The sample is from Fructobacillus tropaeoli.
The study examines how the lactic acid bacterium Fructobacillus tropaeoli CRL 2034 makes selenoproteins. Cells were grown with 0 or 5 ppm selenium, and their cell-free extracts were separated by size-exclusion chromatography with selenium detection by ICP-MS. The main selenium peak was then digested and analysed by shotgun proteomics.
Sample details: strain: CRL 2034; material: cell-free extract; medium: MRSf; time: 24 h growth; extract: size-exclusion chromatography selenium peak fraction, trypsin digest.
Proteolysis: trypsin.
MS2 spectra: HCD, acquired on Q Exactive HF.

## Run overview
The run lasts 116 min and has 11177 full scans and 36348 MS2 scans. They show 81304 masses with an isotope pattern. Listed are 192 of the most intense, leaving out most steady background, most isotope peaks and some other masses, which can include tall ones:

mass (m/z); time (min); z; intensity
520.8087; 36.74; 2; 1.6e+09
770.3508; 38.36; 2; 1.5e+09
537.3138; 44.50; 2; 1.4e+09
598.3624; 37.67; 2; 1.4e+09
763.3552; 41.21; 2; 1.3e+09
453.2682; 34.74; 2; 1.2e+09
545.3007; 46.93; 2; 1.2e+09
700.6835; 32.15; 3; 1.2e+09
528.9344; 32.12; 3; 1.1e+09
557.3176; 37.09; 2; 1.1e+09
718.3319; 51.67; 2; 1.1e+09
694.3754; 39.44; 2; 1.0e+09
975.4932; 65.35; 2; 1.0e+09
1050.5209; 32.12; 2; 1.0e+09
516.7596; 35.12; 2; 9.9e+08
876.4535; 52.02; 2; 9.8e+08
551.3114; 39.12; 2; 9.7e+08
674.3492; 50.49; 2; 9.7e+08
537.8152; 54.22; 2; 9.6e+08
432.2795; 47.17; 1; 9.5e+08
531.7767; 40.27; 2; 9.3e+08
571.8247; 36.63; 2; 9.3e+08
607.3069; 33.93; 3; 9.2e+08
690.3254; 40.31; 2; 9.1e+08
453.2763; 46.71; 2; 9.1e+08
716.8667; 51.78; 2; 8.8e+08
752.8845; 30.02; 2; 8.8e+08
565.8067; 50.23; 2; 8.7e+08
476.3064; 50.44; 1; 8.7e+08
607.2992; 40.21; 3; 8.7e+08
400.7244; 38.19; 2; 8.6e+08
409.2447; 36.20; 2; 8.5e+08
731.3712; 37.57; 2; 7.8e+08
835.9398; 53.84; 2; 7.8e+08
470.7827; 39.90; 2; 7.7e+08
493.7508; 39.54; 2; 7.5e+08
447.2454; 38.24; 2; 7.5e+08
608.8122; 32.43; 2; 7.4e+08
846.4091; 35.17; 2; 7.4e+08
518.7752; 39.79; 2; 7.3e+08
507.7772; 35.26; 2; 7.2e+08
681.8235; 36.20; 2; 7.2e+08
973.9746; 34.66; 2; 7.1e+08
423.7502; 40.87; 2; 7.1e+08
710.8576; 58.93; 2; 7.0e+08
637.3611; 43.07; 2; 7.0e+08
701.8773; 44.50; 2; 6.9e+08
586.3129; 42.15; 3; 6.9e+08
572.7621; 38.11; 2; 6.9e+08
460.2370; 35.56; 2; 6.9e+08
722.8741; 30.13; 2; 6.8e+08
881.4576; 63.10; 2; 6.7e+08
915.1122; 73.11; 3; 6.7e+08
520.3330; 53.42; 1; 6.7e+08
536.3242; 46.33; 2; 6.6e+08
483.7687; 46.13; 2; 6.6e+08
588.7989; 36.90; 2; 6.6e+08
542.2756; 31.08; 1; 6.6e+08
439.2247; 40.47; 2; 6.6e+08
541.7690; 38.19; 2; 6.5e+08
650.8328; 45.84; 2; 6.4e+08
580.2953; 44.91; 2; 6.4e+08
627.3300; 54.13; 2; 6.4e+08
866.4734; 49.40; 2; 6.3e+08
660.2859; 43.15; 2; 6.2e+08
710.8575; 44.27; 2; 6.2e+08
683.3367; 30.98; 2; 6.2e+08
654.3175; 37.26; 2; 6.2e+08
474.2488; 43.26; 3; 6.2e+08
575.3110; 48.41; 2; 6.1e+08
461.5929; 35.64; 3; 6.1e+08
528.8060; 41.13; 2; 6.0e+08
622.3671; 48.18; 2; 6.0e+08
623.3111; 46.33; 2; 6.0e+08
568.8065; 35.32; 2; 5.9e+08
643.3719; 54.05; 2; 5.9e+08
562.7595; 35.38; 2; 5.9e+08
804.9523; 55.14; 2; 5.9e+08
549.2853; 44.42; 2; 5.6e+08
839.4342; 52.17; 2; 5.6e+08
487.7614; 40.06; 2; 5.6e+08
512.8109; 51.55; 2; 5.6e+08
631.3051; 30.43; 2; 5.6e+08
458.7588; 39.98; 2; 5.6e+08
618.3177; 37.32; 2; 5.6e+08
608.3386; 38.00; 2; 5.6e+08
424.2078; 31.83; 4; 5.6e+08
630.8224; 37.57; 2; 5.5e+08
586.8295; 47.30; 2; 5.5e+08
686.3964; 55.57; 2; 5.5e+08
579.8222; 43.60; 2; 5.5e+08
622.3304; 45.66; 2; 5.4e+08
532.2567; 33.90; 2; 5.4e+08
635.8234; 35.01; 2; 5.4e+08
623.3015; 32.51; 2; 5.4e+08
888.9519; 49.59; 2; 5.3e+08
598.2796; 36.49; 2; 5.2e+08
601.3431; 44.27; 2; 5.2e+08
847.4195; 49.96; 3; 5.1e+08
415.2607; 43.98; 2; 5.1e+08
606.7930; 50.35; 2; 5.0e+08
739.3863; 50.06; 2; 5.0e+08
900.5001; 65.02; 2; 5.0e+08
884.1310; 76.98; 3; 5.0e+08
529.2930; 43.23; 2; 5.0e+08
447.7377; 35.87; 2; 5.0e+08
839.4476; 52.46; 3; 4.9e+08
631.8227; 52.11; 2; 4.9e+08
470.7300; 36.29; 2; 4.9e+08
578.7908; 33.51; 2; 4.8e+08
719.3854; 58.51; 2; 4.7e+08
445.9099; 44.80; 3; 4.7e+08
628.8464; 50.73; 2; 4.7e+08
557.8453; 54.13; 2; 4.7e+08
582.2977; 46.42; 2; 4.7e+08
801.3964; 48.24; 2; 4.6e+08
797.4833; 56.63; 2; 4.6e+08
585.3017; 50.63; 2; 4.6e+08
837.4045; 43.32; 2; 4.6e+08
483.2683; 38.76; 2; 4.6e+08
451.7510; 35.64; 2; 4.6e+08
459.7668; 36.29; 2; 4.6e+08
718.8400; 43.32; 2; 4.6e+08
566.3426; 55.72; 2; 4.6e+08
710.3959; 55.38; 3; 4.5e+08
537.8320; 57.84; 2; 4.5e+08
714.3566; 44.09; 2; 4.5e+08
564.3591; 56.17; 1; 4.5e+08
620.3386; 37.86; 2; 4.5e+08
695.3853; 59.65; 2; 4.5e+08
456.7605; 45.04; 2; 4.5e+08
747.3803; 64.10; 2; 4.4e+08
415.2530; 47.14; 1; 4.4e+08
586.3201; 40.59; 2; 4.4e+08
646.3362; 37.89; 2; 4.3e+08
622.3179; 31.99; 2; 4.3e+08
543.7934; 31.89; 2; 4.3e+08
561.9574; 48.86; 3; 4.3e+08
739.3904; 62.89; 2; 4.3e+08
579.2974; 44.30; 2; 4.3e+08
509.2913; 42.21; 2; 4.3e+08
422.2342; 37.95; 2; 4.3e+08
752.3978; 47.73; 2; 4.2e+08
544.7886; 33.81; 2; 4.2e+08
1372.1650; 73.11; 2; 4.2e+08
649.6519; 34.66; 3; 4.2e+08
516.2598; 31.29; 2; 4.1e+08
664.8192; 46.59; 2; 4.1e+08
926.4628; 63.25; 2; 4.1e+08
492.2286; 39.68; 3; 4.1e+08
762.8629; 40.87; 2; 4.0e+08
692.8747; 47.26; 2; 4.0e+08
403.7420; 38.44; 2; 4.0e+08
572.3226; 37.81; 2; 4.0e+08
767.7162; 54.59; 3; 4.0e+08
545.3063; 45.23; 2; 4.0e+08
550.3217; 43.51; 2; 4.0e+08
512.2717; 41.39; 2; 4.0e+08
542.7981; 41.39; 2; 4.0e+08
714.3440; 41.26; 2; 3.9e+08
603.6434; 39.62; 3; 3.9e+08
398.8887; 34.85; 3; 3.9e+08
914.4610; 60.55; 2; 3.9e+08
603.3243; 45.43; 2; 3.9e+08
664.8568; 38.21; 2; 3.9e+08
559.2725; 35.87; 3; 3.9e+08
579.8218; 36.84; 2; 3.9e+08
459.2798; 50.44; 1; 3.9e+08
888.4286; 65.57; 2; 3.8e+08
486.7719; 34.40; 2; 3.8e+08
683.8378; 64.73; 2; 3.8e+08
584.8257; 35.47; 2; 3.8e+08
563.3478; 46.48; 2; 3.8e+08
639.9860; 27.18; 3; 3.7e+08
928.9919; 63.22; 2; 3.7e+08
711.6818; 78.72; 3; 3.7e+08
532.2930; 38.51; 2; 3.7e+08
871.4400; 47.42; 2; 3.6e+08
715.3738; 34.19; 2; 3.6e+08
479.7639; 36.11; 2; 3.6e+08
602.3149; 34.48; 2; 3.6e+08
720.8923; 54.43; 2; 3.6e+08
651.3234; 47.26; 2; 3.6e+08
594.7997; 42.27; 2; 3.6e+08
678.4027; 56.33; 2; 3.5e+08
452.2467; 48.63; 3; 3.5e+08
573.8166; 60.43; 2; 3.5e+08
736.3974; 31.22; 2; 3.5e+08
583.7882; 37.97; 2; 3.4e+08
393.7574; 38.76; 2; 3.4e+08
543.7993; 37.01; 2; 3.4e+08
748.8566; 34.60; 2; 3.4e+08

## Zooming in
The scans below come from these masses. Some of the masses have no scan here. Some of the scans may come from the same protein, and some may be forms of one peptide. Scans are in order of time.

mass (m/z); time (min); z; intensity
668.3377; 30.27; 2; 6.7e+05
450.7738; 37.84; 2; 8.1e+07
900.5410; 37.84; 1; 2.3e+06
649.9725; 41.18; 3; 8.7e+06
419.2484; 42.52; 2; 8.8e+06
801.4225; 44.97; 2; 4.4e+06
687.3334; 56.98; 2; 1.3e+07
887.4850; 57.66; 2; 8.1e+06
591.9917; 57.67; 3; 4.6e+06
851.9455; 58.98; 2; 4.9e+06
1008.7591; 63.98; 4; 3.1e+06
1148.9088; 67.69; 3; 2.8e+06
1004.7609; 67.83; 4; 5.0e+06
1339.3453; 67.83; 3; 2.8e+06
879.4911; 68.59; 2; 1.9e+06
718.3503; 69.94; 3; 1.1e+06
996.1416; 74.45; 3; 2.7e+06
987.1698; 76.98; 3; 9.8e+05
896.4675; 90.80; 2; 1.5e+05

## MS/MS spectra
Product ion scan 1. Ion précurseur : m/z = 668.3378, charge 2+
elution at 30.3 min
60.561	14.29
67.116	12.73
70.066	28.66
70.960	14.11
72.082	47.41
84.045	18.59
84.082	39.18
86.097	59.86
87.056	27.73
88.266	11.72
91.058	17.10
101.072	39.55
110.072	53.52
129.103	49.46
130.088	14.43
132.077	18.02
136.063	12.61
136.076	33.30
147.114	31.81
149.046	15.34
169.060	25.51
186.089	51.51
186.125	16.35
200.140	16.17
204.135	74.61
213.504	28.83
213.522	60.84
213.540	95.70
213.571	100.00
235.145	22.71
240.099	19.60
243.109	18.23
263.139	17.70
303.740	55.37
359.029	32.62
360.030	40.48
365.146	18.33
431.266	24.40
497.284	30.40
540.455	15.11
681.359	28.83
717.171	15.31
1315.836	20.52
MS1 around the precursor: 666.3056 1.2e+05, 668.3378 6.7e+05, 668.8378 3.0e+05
What each peak is: 147.114 y1 | 204.135 y2 | 431.266 y4 | 681.359 y6 | 186.089 b2 | 129.103 y1-H2O | 130.088 y1-NH3 | 186.125 y2-H2O | 169.060 b2-NH3 | 365.146 int(SYN) | 72.082 Imm-V | 84.045 Imm-Q-NH3 | 84.082 Imm-K-NH3 | 86.097 Imm-L/I | 87.056 Imm-N | 101.072 Imm-Q | 136.076 Imm-Y
Hits:
* ANNQQVSYNIGK, very likely

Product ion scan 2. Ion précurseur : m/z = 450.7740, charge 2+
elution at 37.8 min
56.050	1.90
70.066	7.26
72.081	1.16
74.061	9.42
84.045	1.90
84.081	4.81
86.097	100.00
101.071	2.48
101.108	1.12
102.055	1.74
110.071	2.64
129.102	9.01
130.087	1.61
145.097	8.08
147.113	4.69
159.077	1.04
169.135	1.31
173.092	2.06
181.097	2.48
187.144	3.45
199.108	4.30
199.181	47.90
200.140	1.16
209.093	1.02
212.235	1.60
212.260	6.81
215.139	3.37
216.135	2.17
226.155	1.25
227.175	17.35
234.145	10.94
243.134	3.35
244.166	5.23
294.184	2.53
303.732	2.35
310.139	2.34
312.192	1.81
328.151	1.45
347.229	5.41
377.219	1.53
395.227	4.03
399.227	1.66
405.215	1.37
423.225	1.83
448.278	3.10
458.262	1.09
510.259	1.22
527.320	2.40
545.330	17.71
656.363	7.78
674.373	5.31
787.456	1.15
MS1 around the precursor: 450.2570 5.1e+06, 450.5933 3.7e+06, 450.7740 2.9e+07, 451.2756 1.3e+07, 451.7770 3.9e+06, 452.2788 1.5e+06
What each peak is: 147.113 y1 | 234.145 y2 | 347.229 y3 | 448.278 y4 | 545.330 y5 | 674.373 y6 | 787.456 y7 | 227.175 b2 | 129.102 y1-H2O | 130.087 y1-NH3 | 216.135 y2-H2O | 527.320 y5-H2O | 656.363 y6-H2O | 199.181 a2 | 181.097 int(PT-H2O) | 187.144 int(TI-CO) | 199.108 int(PT) | 215.139 int(TI) | 243.134 int(LE) | 294.184 int(PTI-H2O) | 310.139 int(EPT-H2O) | 312.192 int(PTI) | 328.151 int(EPT) | 399.227 int(PTIS) | 70.066 Imm-P | 74.061 Imm-T | 84.045 Imm-E-H2O | 84.081 Imm-K-NH3 | 86.097 Imm-L/I | 101.108 Imm-K | 102.055 Imm-E
Hits:
* LLEPTISK, near certain

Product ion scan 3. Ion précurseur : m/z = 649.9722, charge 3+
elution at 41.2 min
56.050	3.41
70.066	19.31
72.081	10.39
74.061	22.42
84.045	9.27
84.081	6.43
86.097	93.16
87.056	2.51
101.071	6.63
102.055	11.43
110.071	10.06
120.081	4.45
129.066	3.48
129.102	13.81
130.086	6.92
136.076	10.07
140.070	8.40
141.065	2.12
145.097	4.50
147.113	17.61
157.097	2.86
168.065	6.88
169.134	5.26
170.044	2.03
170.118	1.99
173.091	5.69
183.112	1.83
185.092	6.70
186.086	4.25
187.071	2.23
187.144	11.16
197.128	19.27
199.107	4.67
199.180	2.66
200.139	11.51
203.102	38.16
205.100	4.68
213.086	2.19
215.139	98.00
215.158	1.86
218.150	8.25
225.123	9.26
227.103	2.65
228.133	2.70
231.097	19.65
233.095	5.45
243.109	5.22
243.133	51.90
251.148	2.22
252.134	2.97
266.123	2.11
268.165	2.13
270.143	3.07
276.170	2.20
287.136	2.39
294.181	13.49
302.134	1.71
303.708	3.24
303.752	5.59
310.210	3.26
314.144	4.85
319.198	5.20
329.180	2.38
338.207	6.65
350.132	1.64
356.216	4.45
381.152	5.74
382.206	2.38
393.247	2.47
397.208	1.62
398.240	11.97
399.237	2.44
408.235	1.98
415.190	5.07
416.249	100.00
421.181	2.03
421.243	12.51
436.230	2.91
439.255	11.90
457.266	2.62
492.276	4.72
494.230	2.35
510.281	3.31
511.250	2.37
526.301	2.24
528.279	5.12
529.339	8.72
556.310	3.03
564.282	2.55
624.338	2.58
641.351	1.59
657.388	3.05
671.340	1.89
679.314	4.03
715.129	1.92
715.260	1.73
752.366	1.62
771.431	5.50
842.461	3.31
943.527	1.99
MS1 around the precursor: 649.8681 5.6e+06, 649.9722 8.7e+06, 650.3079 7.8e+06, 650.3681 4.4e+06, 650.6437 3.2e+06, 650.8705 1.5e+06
What each peak is: 147.113 y1 | 74.061 y1++ | 294.181 y2 | 393.247 y3 | 197.128 y3++ | 556.310 y4 | 671.340 y5 | 231.097 b2 | 302.134 b3 | 129.102 y1-H2O | 130.086 y1-NH3 | 276.170 y2-H2O | 270.143 y4-NH3++ | 213.086 b2-H2O | 511.250 b5-H2O | 203.102 a2 | 350.132 int(ADY) | 381.152 int(HQD) | 436.230 int(ANIH) | 70.066 Imm-P | 72.081 Imm-V | 84.045 Imm-E-H2O | 84.081 Imm-K-NH3 | 86.097 Imm-L/I | 87.056 Imm-N | 101.071 Imm-Q | 102.055 Imm-E | 110.071 Imm-H | 120.081 Imm-F | 136.076 Imm-Y
Hits:
* TEANIHQDPEAADYVFK, likely

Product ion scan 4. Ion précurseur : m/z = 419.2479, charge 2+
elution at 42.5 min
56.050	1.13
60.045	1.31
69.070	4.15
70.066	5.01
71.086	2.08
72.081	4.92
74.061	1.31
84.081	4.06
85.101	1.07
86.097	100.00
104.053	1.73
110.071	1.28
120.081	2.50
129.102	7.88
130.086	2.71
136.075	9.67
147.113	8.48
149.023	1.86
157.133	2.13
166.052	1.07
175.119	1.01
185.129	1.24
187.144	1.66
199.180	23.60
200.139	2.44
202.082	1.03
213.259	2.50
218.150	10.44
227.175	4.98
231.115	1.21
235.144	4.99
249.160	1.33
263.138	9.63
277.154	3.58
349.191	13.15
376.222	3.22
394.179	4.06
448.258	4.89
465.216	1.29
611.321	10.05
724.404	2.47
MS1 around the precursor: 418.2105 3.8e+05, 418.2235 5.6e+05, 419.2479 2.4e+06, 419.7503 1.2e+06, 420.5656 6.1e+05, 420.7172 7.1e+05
What each peak is: 147.113 y1 | 218.150 y2 | 349.191 y3 | 448.258 y4 | 611.321 y5 | 724.404 y6 | 227.175 b2 | 129.102 y1-H2O | 130.086 y1-NH3 | 200.139 y2-H2O | 199.180 a2 | 231.115 int(VM) | 235.144 int(YV-CO) | 249.160 int(LY-CO) | 263.138 int(YV) | 277.154 int(LY) | 376.222 int(LYV) | 394.179 int(YVM) | 465.216 int(YVMA) | 72.081 Imm-V | 84.081 Imm-K-NH3 | 86.097 Imm-L/I | 104.053 Imm-M | 136.075 Imm-Y
Hits:
* ILYVMAK, near certain

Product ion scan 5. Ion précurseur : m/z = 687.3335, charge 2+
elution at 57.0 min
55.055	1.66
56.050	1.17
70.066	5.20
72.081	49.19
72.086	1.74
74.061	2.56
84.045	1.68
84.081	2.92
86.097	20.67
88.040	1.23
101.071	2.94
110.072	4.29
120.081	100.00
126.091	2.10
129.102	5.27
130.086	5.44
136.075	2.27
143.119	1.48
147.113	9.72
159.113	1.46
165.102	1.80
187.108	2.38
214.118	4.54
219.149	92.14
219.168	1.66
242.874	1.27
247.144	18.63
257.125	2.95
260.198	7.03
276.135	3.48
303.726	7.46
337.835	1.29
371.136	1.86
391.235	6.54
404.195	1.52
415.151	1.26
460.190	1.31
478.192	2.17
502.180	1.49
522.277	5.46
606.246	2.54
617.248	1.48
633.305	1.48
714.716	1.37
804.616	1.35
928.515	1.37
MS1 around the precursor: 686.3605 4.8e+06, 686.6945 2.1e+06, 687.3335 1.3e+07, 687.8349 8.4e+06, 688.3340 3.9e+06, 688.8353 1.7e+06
What each peak is: 147.113 y1 | 260.198 y2 | 391.235 y3 | 522.277 y4 | 247.144 b2 | 129.102 y1-H2O | 130.086 y1-NH3 | 633.305 y5-NH3 | 219.149 a2 | 159.113 int(VS-CO) | 187.108 int(VS) | 257.125 int(QQ) | 276.135 int(FQ) | 404.195 int(FQQ) | 478.192 int(SDFQ) | 72.081 Imm-V | 84.045 Imm-Q-NH3 | 84.081 Imm-K-NH3 | 86.097 Imm-L/I | 88.040 Imm-D | 101.071 Imm-Q | 120.081 Imm-F
Hits:
* FVSDFQQMMIK, near certain

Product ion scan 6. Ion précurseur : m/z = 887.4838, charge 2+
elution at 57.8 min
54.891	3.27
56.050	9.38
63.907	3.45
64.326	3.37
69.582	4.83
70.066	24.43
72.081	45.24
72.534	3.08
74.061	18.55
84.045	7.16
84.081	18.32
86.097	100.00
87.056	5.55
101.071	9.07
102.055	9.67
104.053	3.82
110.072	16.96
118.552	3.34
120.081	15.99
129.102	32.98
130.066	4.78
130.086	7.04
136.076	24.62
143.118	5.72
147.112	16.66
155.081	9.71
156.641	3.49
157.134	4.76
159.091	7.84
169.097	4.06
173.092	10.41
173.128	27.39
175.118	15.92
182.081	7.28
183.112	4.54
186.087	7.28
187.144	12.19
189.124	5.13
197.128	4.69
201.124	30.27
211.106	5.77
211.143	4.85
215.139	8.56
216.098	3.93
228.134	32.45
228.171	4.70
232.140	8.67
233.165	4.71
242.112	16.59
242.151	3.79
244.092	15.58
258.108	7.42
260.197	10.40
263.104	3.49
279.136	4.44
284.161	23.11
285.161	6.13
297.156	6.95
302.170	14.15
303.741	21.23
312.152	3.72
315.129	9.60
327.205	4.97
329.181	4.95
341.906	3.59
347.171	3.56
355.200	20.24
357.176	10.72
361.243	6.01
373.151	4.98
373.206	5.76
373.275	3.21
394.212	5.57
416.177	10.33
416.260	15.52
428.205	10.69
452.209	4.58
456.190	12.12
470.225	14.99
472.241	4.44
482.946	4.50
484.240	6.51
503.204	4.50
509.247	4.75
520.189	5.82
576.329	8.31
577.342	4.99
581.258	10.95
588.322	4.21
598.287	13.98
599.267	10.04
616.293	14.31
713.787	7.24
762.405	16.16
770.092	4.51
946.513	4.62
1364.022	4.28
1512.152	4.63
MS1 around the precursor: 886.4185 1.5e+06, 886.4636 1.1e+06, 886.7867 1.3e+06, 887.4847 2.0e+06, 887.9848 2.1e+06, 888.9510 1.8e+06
What each peak is: 147.112 y1 | 260.197 y2 | 361.243 y3 | 576.329 y5 | 762.405 y7 | 946.513 y9 | 201.124 b2 | 302.170 b3 | 373.206 b4 | 616.293 b6 | 129.102 y1-H2O | 130.086 y1-NH3 | 183.112 b2-H2O | 284.161 b3-H2O | 355.200 b4-H2O | 470.225 b5-NH3 | 598.287 b6-H2O | 599.267 b6-NH3 | 173.128 a2 | 242.151 int(ALG) | 315.129 int(ANE) | 357.176 int(NEI) | 416.177 int(TANE) | 72.081 Imm-V | 74.061 Imm-T | 84.045 Imm-E-H2O | 84.081 Imm-K-NH3 | 86.097 Imm-L/I | 87.056 Imm-N | 102.055 Imm-E
Hits:
* SLTANEIVALGENTTLK, near certain

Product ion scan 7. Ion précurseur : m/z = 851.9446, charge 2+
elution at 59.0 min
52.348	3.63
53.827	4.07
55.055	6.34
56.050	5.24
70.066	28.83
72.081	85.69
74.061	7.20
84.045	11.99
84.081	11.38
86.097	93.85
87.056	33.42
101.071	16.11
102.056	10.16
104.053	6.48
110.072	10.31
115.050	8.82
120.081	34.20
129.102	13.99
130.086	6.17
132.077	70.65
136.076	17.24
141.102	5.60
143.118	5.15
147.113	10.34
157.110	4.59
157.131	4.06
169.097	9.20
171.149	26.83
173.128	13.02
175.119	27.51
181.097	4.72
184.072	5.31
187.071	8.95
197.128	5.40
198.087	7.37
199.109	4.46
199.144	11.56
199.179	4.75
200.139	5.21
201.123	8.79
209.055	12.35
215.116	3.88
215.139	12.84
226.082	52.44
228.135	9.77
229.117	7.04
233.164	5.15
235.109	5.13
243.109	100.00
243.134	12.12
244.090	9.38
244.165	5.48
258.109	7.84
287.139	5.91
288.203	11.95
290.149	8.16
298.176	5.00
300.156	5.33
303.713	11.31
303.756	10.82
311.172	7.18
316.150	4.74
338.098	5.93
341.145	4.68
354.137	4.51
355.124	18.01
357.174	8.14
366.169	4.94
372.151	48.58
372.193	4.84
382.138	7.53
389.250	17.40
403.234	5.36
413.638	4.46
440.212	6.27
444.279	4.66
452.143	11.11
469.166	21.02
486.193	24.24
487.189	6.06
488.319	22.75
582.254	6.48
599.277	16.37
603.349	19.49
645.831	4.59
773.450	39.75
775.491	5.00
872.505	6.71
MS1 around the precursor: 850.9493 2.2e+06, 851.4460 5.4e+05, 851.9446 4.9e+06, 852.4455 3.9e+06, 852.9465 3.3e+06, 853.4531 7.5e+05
What each peak is: 175.119 y1 | 288.203 y2 | 389.250 y3 | 488.319 y4 | 603.349 y5 | 773.450 y7 | 243.109 b2 | 372.151 b3 | 486.193 b4 | 599.277 b5 | 226.082 b2-NH3 | 354.137 b3-H2O | 355.124 b3-NH3 | 469.166 b4-NH3 | 582.254 b5-NH3 | 87.056 a1 | 215.116 a2 | 173.128 int(VT-CO) | 197.128 int(LT-H2O) | 200.139 int(NL-CO) | 201.123 int(VT) | 215.139 int(LT) | 228.135 int(NL) | 229.117 int(LD) | 244.090 int(EN) | 258.109 int(QE) | 316.150 int(DVT) | 357.174 int(ENL) | 72.081 Imm-V | 74.061 Imm-T | 84.045 Imm-E-H2O | 86.097 Imm-L/I | 101.071 Imm-Q | 102.056 Imm-E | 104.053 Imm-M
Hits:
* NQENLTMVGLDVTLR, near certain

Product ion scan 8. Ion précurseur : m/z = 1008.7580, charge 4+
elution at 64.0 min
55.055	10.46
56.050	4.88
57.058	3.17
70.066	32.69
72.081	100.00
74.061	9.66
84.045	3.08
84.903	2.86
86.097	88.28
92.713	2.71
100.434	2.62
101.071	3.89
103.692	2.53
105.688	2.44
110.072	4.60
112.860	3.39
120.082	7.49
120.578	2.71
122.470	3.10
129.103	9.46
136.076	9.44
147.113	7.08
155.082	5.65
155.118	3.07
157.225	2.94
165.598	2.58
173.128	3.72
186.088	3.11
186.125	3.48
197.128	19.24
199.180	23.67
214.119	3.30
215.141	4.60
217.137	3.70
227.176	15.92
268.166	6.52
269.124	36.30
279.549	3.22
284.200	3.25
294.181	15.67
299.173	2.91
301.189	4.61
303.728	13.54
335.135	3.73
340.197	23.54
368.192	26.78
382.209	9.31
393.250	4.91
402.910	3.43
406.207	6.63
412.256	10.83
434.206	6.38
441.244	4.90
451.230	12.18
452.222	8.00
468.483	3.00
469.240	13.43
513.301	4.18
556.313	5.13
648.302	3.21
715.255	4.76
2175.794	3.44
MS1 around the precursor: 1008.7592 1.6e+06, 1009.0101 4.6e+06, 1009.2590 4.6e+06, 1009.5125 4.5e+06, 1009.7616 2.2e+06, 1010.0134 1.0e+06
What each peak is: 147.113 y1 | 74.061 y1++ | 294.181 y2 | 393.250 y3 | 197.128 y3++ | 556.313 y4 | 227.176 b2 | 284.200 b3 | 412.256 b4 | 513.301 b5 | 129.103 y1-H2O | 199.180 a2 | 155.082 int(PG) | 186.088 int(GQ) | 186.125 int(NV-CO) | 214.119 int(NV) | 215.141 int(TL) | 269.124 int(PGN) | 299.173 int(IGQ) | 368.192 int(VPGN) | 469.240 int(PGNVT) | 70.066 Imm-P | 72.081 Imm-V | 84.045 Imm-E-H2O | 86.097 Imm-L/I | 101.071 Imm-Q | 110.072 Imm-H | 120.082 Imm-F | 136.076 Imm-Y
Hits:
* LIGQTTLM(+15.99)GGALTVPGNVTPFTEANIHQDPEAADYVFK, toss-up

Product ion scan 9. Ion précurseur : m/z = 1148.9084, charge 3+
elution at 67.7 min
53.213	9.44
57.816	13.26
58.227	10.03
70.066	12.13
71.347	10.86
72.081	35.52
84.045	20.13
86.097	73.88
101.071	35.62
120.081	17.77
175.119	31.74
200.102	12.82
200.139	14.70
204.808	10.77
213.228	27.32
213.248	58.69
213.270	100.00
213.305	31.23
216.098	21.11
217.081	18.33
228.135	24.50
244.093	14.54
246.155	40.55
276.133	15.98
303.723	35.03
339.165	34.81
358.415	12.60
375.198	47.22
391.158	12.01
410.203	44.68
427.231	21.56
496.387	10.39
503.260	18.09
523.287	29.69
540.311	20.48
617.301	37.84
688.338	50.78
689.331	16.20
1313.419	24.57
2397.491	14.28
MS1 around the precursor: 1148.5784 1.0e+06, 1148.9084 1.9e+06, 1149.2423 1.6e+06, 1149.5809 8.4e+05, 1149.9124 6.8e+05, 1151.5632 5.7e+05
What each peak is: no assignments
Hits: no confident match

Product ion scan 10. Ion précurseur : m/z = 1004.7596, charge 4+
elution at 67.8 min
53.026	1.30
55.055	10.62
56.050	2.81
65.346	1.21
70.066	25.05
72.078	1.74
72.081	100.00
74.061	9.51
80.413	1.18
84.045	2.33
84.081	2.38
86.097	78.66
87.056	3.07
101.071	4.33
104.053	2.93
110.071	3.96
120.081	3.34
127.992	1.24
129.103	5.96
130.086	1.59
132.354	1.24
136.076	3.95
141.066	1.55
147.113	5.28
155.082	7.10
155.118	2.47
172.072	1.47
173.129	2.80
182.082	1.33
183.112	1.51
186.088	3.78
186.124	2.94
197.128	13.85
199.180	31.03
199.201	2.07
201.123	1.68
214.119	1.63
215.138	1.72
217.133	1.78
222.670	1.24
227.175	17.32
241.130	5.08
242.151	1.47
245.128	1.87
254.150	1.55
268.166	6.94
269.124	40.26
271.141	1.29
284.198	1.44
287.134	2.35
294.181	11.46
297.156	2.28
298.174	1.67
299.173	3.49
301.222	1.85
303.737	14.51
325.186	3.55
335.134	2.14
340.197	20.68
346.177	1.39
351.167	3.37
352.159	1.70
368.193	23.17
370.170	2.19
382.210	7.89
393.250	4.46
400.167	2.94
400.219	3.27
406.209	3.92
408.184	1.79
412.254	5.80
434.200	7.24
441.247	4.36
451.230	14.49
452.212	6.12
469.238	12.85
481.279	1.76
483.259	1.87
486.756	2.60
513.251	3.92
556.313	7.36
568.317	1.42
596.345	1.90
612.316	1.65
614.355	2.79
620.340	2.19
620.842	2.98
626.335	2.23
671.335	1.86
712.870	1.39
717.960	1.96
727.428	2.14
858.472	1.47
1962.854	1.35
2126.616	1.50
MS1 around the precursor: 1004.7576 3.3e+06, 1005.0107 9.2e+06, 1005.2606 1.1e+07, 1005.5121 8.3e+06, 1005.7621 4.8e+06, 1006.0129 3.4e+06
What each peak is: 147.113 y1 | 74.061 y1++ | 294.181 y2 | 393.250 y3 | 197.128 y3++ | 556.313 y4 | 671.335 y5 | 227.175 b2 | 284.198 b3 | 412.254 b4 | 614.355 b6 | 727.428 b7 | 858.472 b8 | 129.103 y1-H2O | 130.086 y1-NH3 | 596.345 b6-H2O | 199.180 a2 | 155.082 int(PG) | 172.072 int(GN) | 173.129 int(TV-CO) | 183.112 int(TV-H2O) | 186.088 int(GQ) | 186.124 int(NV-CO) | 201.123 int(TV) | 214.119 int(NV) | 215.138 int(TL) | 217.133 int(PF-CO) | 242.151 int(GAL) | 245.128 int(PF) | 254.150 int(VPG) | 269.124 int(PGN) | 271.141 int(GNV) | 287.134 int(GQT) | 298.174 int(TVP) | 299.173 int(IGQ) | 346.177 int(TLM) | 368.193 int(VPGN) | 400.219 int(IGQT) | 469.238 int(PGNVT) | 70.066 Imm-P | 72.081 Imm-V | 84.045 Imm-E-H2O | 84.081 Imm-K-NH3 | 86.097 Imm-L/I | 87.056 Imm-N | 101.071 Imm-Q | 104.053 Imm-M | 110.071 Imm-H | 120.081 Imm-F | 136.076 Imm-Y
Hits:
* LIGQTTLMGGALTVPGNVTPFTEANIHQDPEAADYVFK, very likely

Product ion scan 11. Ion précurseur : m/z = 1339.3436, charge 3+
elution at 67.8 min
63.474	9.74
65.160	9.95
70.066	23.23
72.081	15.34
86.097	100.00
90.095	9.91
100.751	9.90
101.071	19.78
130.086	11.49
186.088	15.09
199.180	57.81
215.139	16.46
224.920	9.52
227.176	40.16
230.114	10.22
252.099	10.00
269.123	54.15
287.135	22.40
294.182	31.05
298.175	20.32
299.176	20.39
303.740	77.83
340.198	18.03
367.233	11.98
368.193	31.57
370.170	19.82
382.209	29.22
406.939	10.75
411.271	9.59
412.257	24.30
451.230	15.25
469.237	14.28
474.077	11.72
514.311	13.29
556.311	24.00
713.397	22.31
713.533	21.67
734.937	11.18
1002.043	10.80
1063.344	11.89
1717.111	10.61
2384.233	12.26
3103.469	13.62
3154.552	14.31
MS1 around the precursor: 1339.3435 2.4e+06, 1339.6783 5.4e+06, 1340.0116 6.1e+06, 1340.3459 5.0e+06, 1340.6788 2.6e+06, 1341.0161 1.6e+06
Same neutral mass as scan 10, at another charge and at about the same time. Shared peaks include that scan's b2, b4, y2 and y4.
What each peak is: 294.182 y2 | 556.311 y4 | 227.176 b2 | 412.257 b4 | 130.086 y1-NH3 | 199.180 a2 | 186.088 int(GGA) | 269.123 int(PGN) | 287.135 int(GQT) | 298.175 int(TVP) | 368.193 int(VPGN) | 469.237 int(PGNVT) | 70.066 Imm-P | 72.081 Imm-V | 86.097 Imm-L/I | 101.071 Imm-Q
Hits:
* LIGQTTLMGGALTVPGNVTPFTEANIHQDPEAADYVFK, toss-up

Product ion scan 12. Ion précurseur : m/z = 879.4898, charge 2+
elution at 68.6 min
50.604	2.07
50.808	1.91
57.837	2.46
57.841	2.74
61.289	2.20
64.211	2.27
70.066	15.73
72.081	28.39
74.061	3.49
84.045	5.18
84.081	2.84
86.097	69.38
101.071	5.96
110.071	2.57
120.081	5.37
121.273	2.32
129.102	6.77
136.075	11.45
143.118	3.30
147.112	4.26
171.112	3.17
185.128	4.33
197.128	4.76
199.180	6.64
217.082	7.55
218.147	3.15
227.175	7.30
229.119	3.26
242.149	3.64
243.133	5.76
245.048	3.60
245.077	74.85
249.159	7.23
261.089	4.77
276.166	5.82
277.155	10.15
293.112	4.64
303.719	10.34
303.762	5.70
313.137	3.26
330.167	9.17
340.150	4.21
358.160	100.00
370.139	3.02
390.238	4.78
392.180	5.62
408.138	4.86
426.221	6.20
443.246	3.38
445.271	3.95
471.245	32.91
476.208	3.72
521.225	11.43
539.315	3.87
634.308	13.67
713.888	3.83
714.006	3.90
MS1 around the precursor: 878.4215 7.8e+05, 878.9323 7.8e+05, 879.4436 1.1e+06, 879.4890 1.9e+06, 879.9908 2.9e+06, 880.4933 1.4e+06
What each peak is: 147.112 y1 | 218.147 y2 | 245.077 b2 | 358.160 b3 | 471.245 b4 | 634.308 b5 | 129.102 y1-H2O | 340.150 b3-H2O | 217.082 a2 | 330.167 a3 | 443.246 a4 | 185.128 int(LA) | 199.180 int(LI-CO) | 227.175 int(LI) | 243.133 int(EL) | 249.159 int(IY-CO) | 277.155 int(IY) | 390.238 int(LIY) | 539.315 int(PLTNL) | 70.066 Imm-P | 74.061 Imm-T | 84.045 Imm-E-H2O | 84.081 Imm-K-NH3 | 86.097 Imm-L/I | 136.075 Imm-Y
Hits:
* DELIYLPTGPLTNLAK, very likely

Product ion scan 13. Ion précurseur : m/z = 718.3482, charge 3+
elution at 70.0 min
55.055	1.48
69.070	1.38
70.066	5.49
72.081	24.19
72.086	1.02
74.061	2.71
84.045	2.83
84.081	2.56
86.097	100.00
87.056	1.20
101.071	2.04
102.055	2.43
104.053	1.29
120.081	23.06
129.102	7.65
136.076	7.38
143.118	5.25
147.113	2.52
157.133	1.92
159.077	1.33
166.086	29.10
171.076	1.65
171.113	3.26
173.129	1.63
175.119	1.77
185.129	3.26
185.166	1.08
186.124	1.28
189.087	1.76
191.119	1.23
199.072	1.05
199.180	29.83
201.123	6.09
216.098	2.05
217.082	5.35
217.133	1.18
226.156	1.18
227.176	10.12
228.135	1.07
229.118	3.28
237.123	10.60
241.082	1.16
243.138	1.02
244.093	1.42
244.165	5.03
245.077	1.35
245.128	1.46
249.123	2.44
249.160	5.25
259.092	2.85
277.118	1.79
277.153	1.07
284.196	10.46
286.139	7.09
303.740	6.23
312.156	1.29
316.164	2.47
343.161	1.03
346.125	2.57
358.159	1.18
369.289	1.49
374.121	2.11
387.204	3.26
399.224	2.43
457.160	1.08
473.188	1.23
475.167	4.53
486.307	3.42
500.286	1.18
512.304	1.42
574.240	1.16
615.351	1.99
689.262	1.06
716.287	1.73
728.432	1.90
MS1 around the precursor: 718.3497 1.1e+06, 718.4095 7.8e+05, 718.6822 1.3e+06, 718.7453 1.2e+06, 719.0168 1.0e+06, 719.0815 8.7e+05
What each peak is: no assignments
Hits: none found
Several fragments fit a peptide of similar m/z: IIGIDLGTTNSAVAVLEGGKPK/3 at m/z 718.41, with 147.113 y1 | 227.176 b2 | 244.165 y2 | 284.196 b3 | 486.307 y5 | 512.304 b5 | 615.351 y6 | 728.432 y7

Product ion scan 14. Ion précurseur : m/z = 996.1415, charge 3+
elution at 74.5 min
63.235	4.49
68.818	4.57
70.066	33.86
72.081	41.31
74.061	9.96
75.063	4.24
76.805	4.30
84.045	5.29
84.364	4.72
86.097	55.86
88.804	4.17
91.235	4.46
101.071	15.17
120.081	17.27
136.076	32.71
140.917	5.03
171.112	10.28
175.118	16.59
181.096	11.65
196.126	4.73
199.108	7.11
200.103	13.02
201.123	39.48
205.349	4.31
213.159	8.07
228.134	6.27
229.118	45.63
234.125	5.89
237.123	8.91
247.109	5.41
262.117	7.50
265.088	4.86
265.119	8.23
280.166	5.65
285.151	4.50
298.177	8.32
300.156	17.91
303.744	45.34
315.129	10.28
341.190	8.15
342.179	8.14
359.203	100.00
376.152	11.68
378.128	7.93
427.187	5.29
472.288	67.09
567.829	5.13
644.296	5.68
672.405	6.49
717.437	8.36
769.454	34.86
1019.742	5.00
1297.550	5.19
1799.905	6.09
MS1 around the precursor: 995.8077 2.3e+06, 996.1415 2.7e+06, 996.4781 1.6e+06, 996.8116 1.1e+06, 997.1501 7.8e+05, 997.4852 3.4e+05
What each peak is: 175.118 y1 | 359.203 y3 | 472.288 y4 | 672.405 y6 | 769.454 y7 | 229.118 b2 | 300.156 b3 | 644.296 b6 | 341.190 y3-H2O | 342.179 y3-NH3 | 228.134 y4-NH3++ | 201.123 a2 | 171.112 int(PT-CO) | 181.096 int(PT-H2O) | 199.108 int(PT) | 200.103 int(AQ) | 213.159 int(VL) | 234.125 int(NF-CO) | 237.123 int(TY-CO) | 247.109 int(M(+15.99)V) | 262.117 int(NF) | 265.119 int(TY) | 280.166 int(PTV-H2O) | 298.177 int(PTV) | 315.129 int(AQD) | 376.152 int(VEM(+15.99)) | 378.128 int(FDD) | 70.066 Imm-P | 72.081 Imm-V | 74.061 Imm-T | 84.045 Imm-E-H2O | 86.097 Imm-L/I | 101.071 Imm-Q | 120.081 Imm-F | 136.076 Imm-Y
Hits:
* DLAQDTVEM(+15.99)VLNFDDTTYEPTVLPSR selected as M+1, very likely

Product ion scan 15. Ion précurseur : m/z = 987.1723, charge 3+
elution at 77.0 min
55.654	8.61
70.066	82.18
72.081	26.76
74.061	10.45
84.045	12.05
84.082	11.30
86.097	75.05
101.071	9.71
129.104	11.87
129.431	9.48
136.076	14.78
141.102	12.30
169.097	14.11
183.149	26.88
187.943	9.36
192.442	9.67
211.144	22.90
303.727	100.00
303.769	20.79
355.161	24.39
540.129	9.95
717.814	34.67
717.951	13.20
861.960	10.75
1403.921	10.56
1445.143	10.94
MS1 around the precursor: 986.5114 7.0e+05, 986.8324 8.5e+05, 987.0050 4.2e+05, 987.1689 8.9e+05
What each peak is: no assignments
Hits: none found

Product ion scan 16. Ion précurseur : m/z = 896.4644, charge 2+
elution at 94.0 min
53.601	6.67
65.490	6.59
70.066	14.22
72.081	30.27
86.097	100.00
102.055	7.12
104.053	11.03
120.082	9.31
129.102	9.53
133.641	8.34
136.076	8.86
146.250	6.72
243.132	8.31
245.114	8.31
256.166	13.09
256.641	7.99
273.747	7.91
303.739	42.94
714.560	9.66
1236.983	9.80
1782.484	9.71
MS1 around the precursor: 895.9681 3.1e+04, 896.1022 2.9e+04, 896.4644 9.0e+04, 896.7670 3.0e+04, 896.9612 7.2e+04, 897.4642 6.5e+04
What each peak is: no assignments
Hits: unassigned

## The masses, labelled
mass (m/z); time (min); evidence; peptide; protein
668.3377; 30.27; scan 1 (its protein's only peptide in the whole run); ANNQQVSYNIGK; AAA+ ATPase domain-containing protein (A0A3F3GYQ2) (rests on one peptide)
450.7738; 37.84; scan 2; LLEPTISK; Inosine-uridine nucleoside N-ribohydrolase (URH1) (A0A3F3H2G3)
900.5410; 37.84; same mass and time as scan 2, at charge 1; LLEPTISK; Inosine-uridine nucleoside N-ribohydrolase (URH1) (A0A3F3H2G3)
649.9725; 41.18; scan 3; TEANIHQDPEAADYVFK (uncertain); Inosine-uridine nucleoside N-ribohydrolase (URH1) (A0A3F3H2G3), if the peptide is right
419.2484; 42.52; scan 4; ILYVMAK; Amino acid transporter (A0A3F3H294)
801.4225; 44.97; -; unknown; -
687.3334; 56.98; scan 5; FVSDFQQMMIK; Inosine-uridine nucleoside N-ribohydrolase (URH1) (A0A3F3H2G3)
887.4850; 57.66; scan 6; SLTANEIVALGENTTLK; Amino acid transporter (A0A3F3H294)
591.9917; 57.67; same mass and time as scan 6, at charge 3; SLTANEIVALGENTTLK; Amino acid transporter (A0A3F3H294)
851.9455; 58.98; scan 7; NQENLTMVGLDVTLR; Inosine-uridine nucleoside N-ribohydrolase (URH1) (A0A3F3H2G3)
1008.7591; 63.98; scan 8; LIGQTTLM(+15.99)GGALTVPGNVTPFTEANIHQDPEAADYVFK (uncertain); Inosine-uridine nucleoside N-ribohydrolase (URH1) (A0A3F3H2G3), if the peptide is right
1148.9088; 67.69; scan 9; unknown; -
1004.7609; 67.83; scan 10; LIGQTTLMGGALTVPGNVTPFTEANIHQDPEAADYVFK; Inosine-uridine nucleoside N-ribohydrolase (URH1) (A0A3F3H2G3)
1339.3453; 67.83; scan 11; LIGQTTLMGGALTVPGNVTPFTEANIHQDPEAADYVFK (uncertain); Inosine-uridine nucleoside N-ribohydrolase (URH1) (A0A3F3H2G3), if the peptide is right
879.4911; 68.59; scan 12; DELIYLPTGPLTNLAK; Inosine-uridine nucleoside N-ribohydrolase (URH1) (A0A3F3H2G3)
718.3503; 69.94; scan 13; unknown; -
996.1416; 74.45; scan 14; DLAQDTVEM(+15.99)VLNFDDTTYEPTVLPSR selected as M+1; parC
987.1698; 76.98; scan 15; unknown; -
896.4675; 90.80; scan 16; unknown; -

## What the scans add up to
- Scans 2, 5, 7, 10 and 12: 5 peptides of Inosine-uridine nucleoside N-ribohydrolase (URH1) (FTRO_0080250, A0A3F3H2G3). These scans cover residues 122-137, 148-200, 288-295 and 305-315 of its 318 residues. Scans 3, 8 and 11 may belong here too.
- Scans 4 and 6: 2 peptides of Amino acid transporter (FTRO_0060320, A0A3F3H294). These scans cover residues 252-268 and 304-310 of its 439 residues.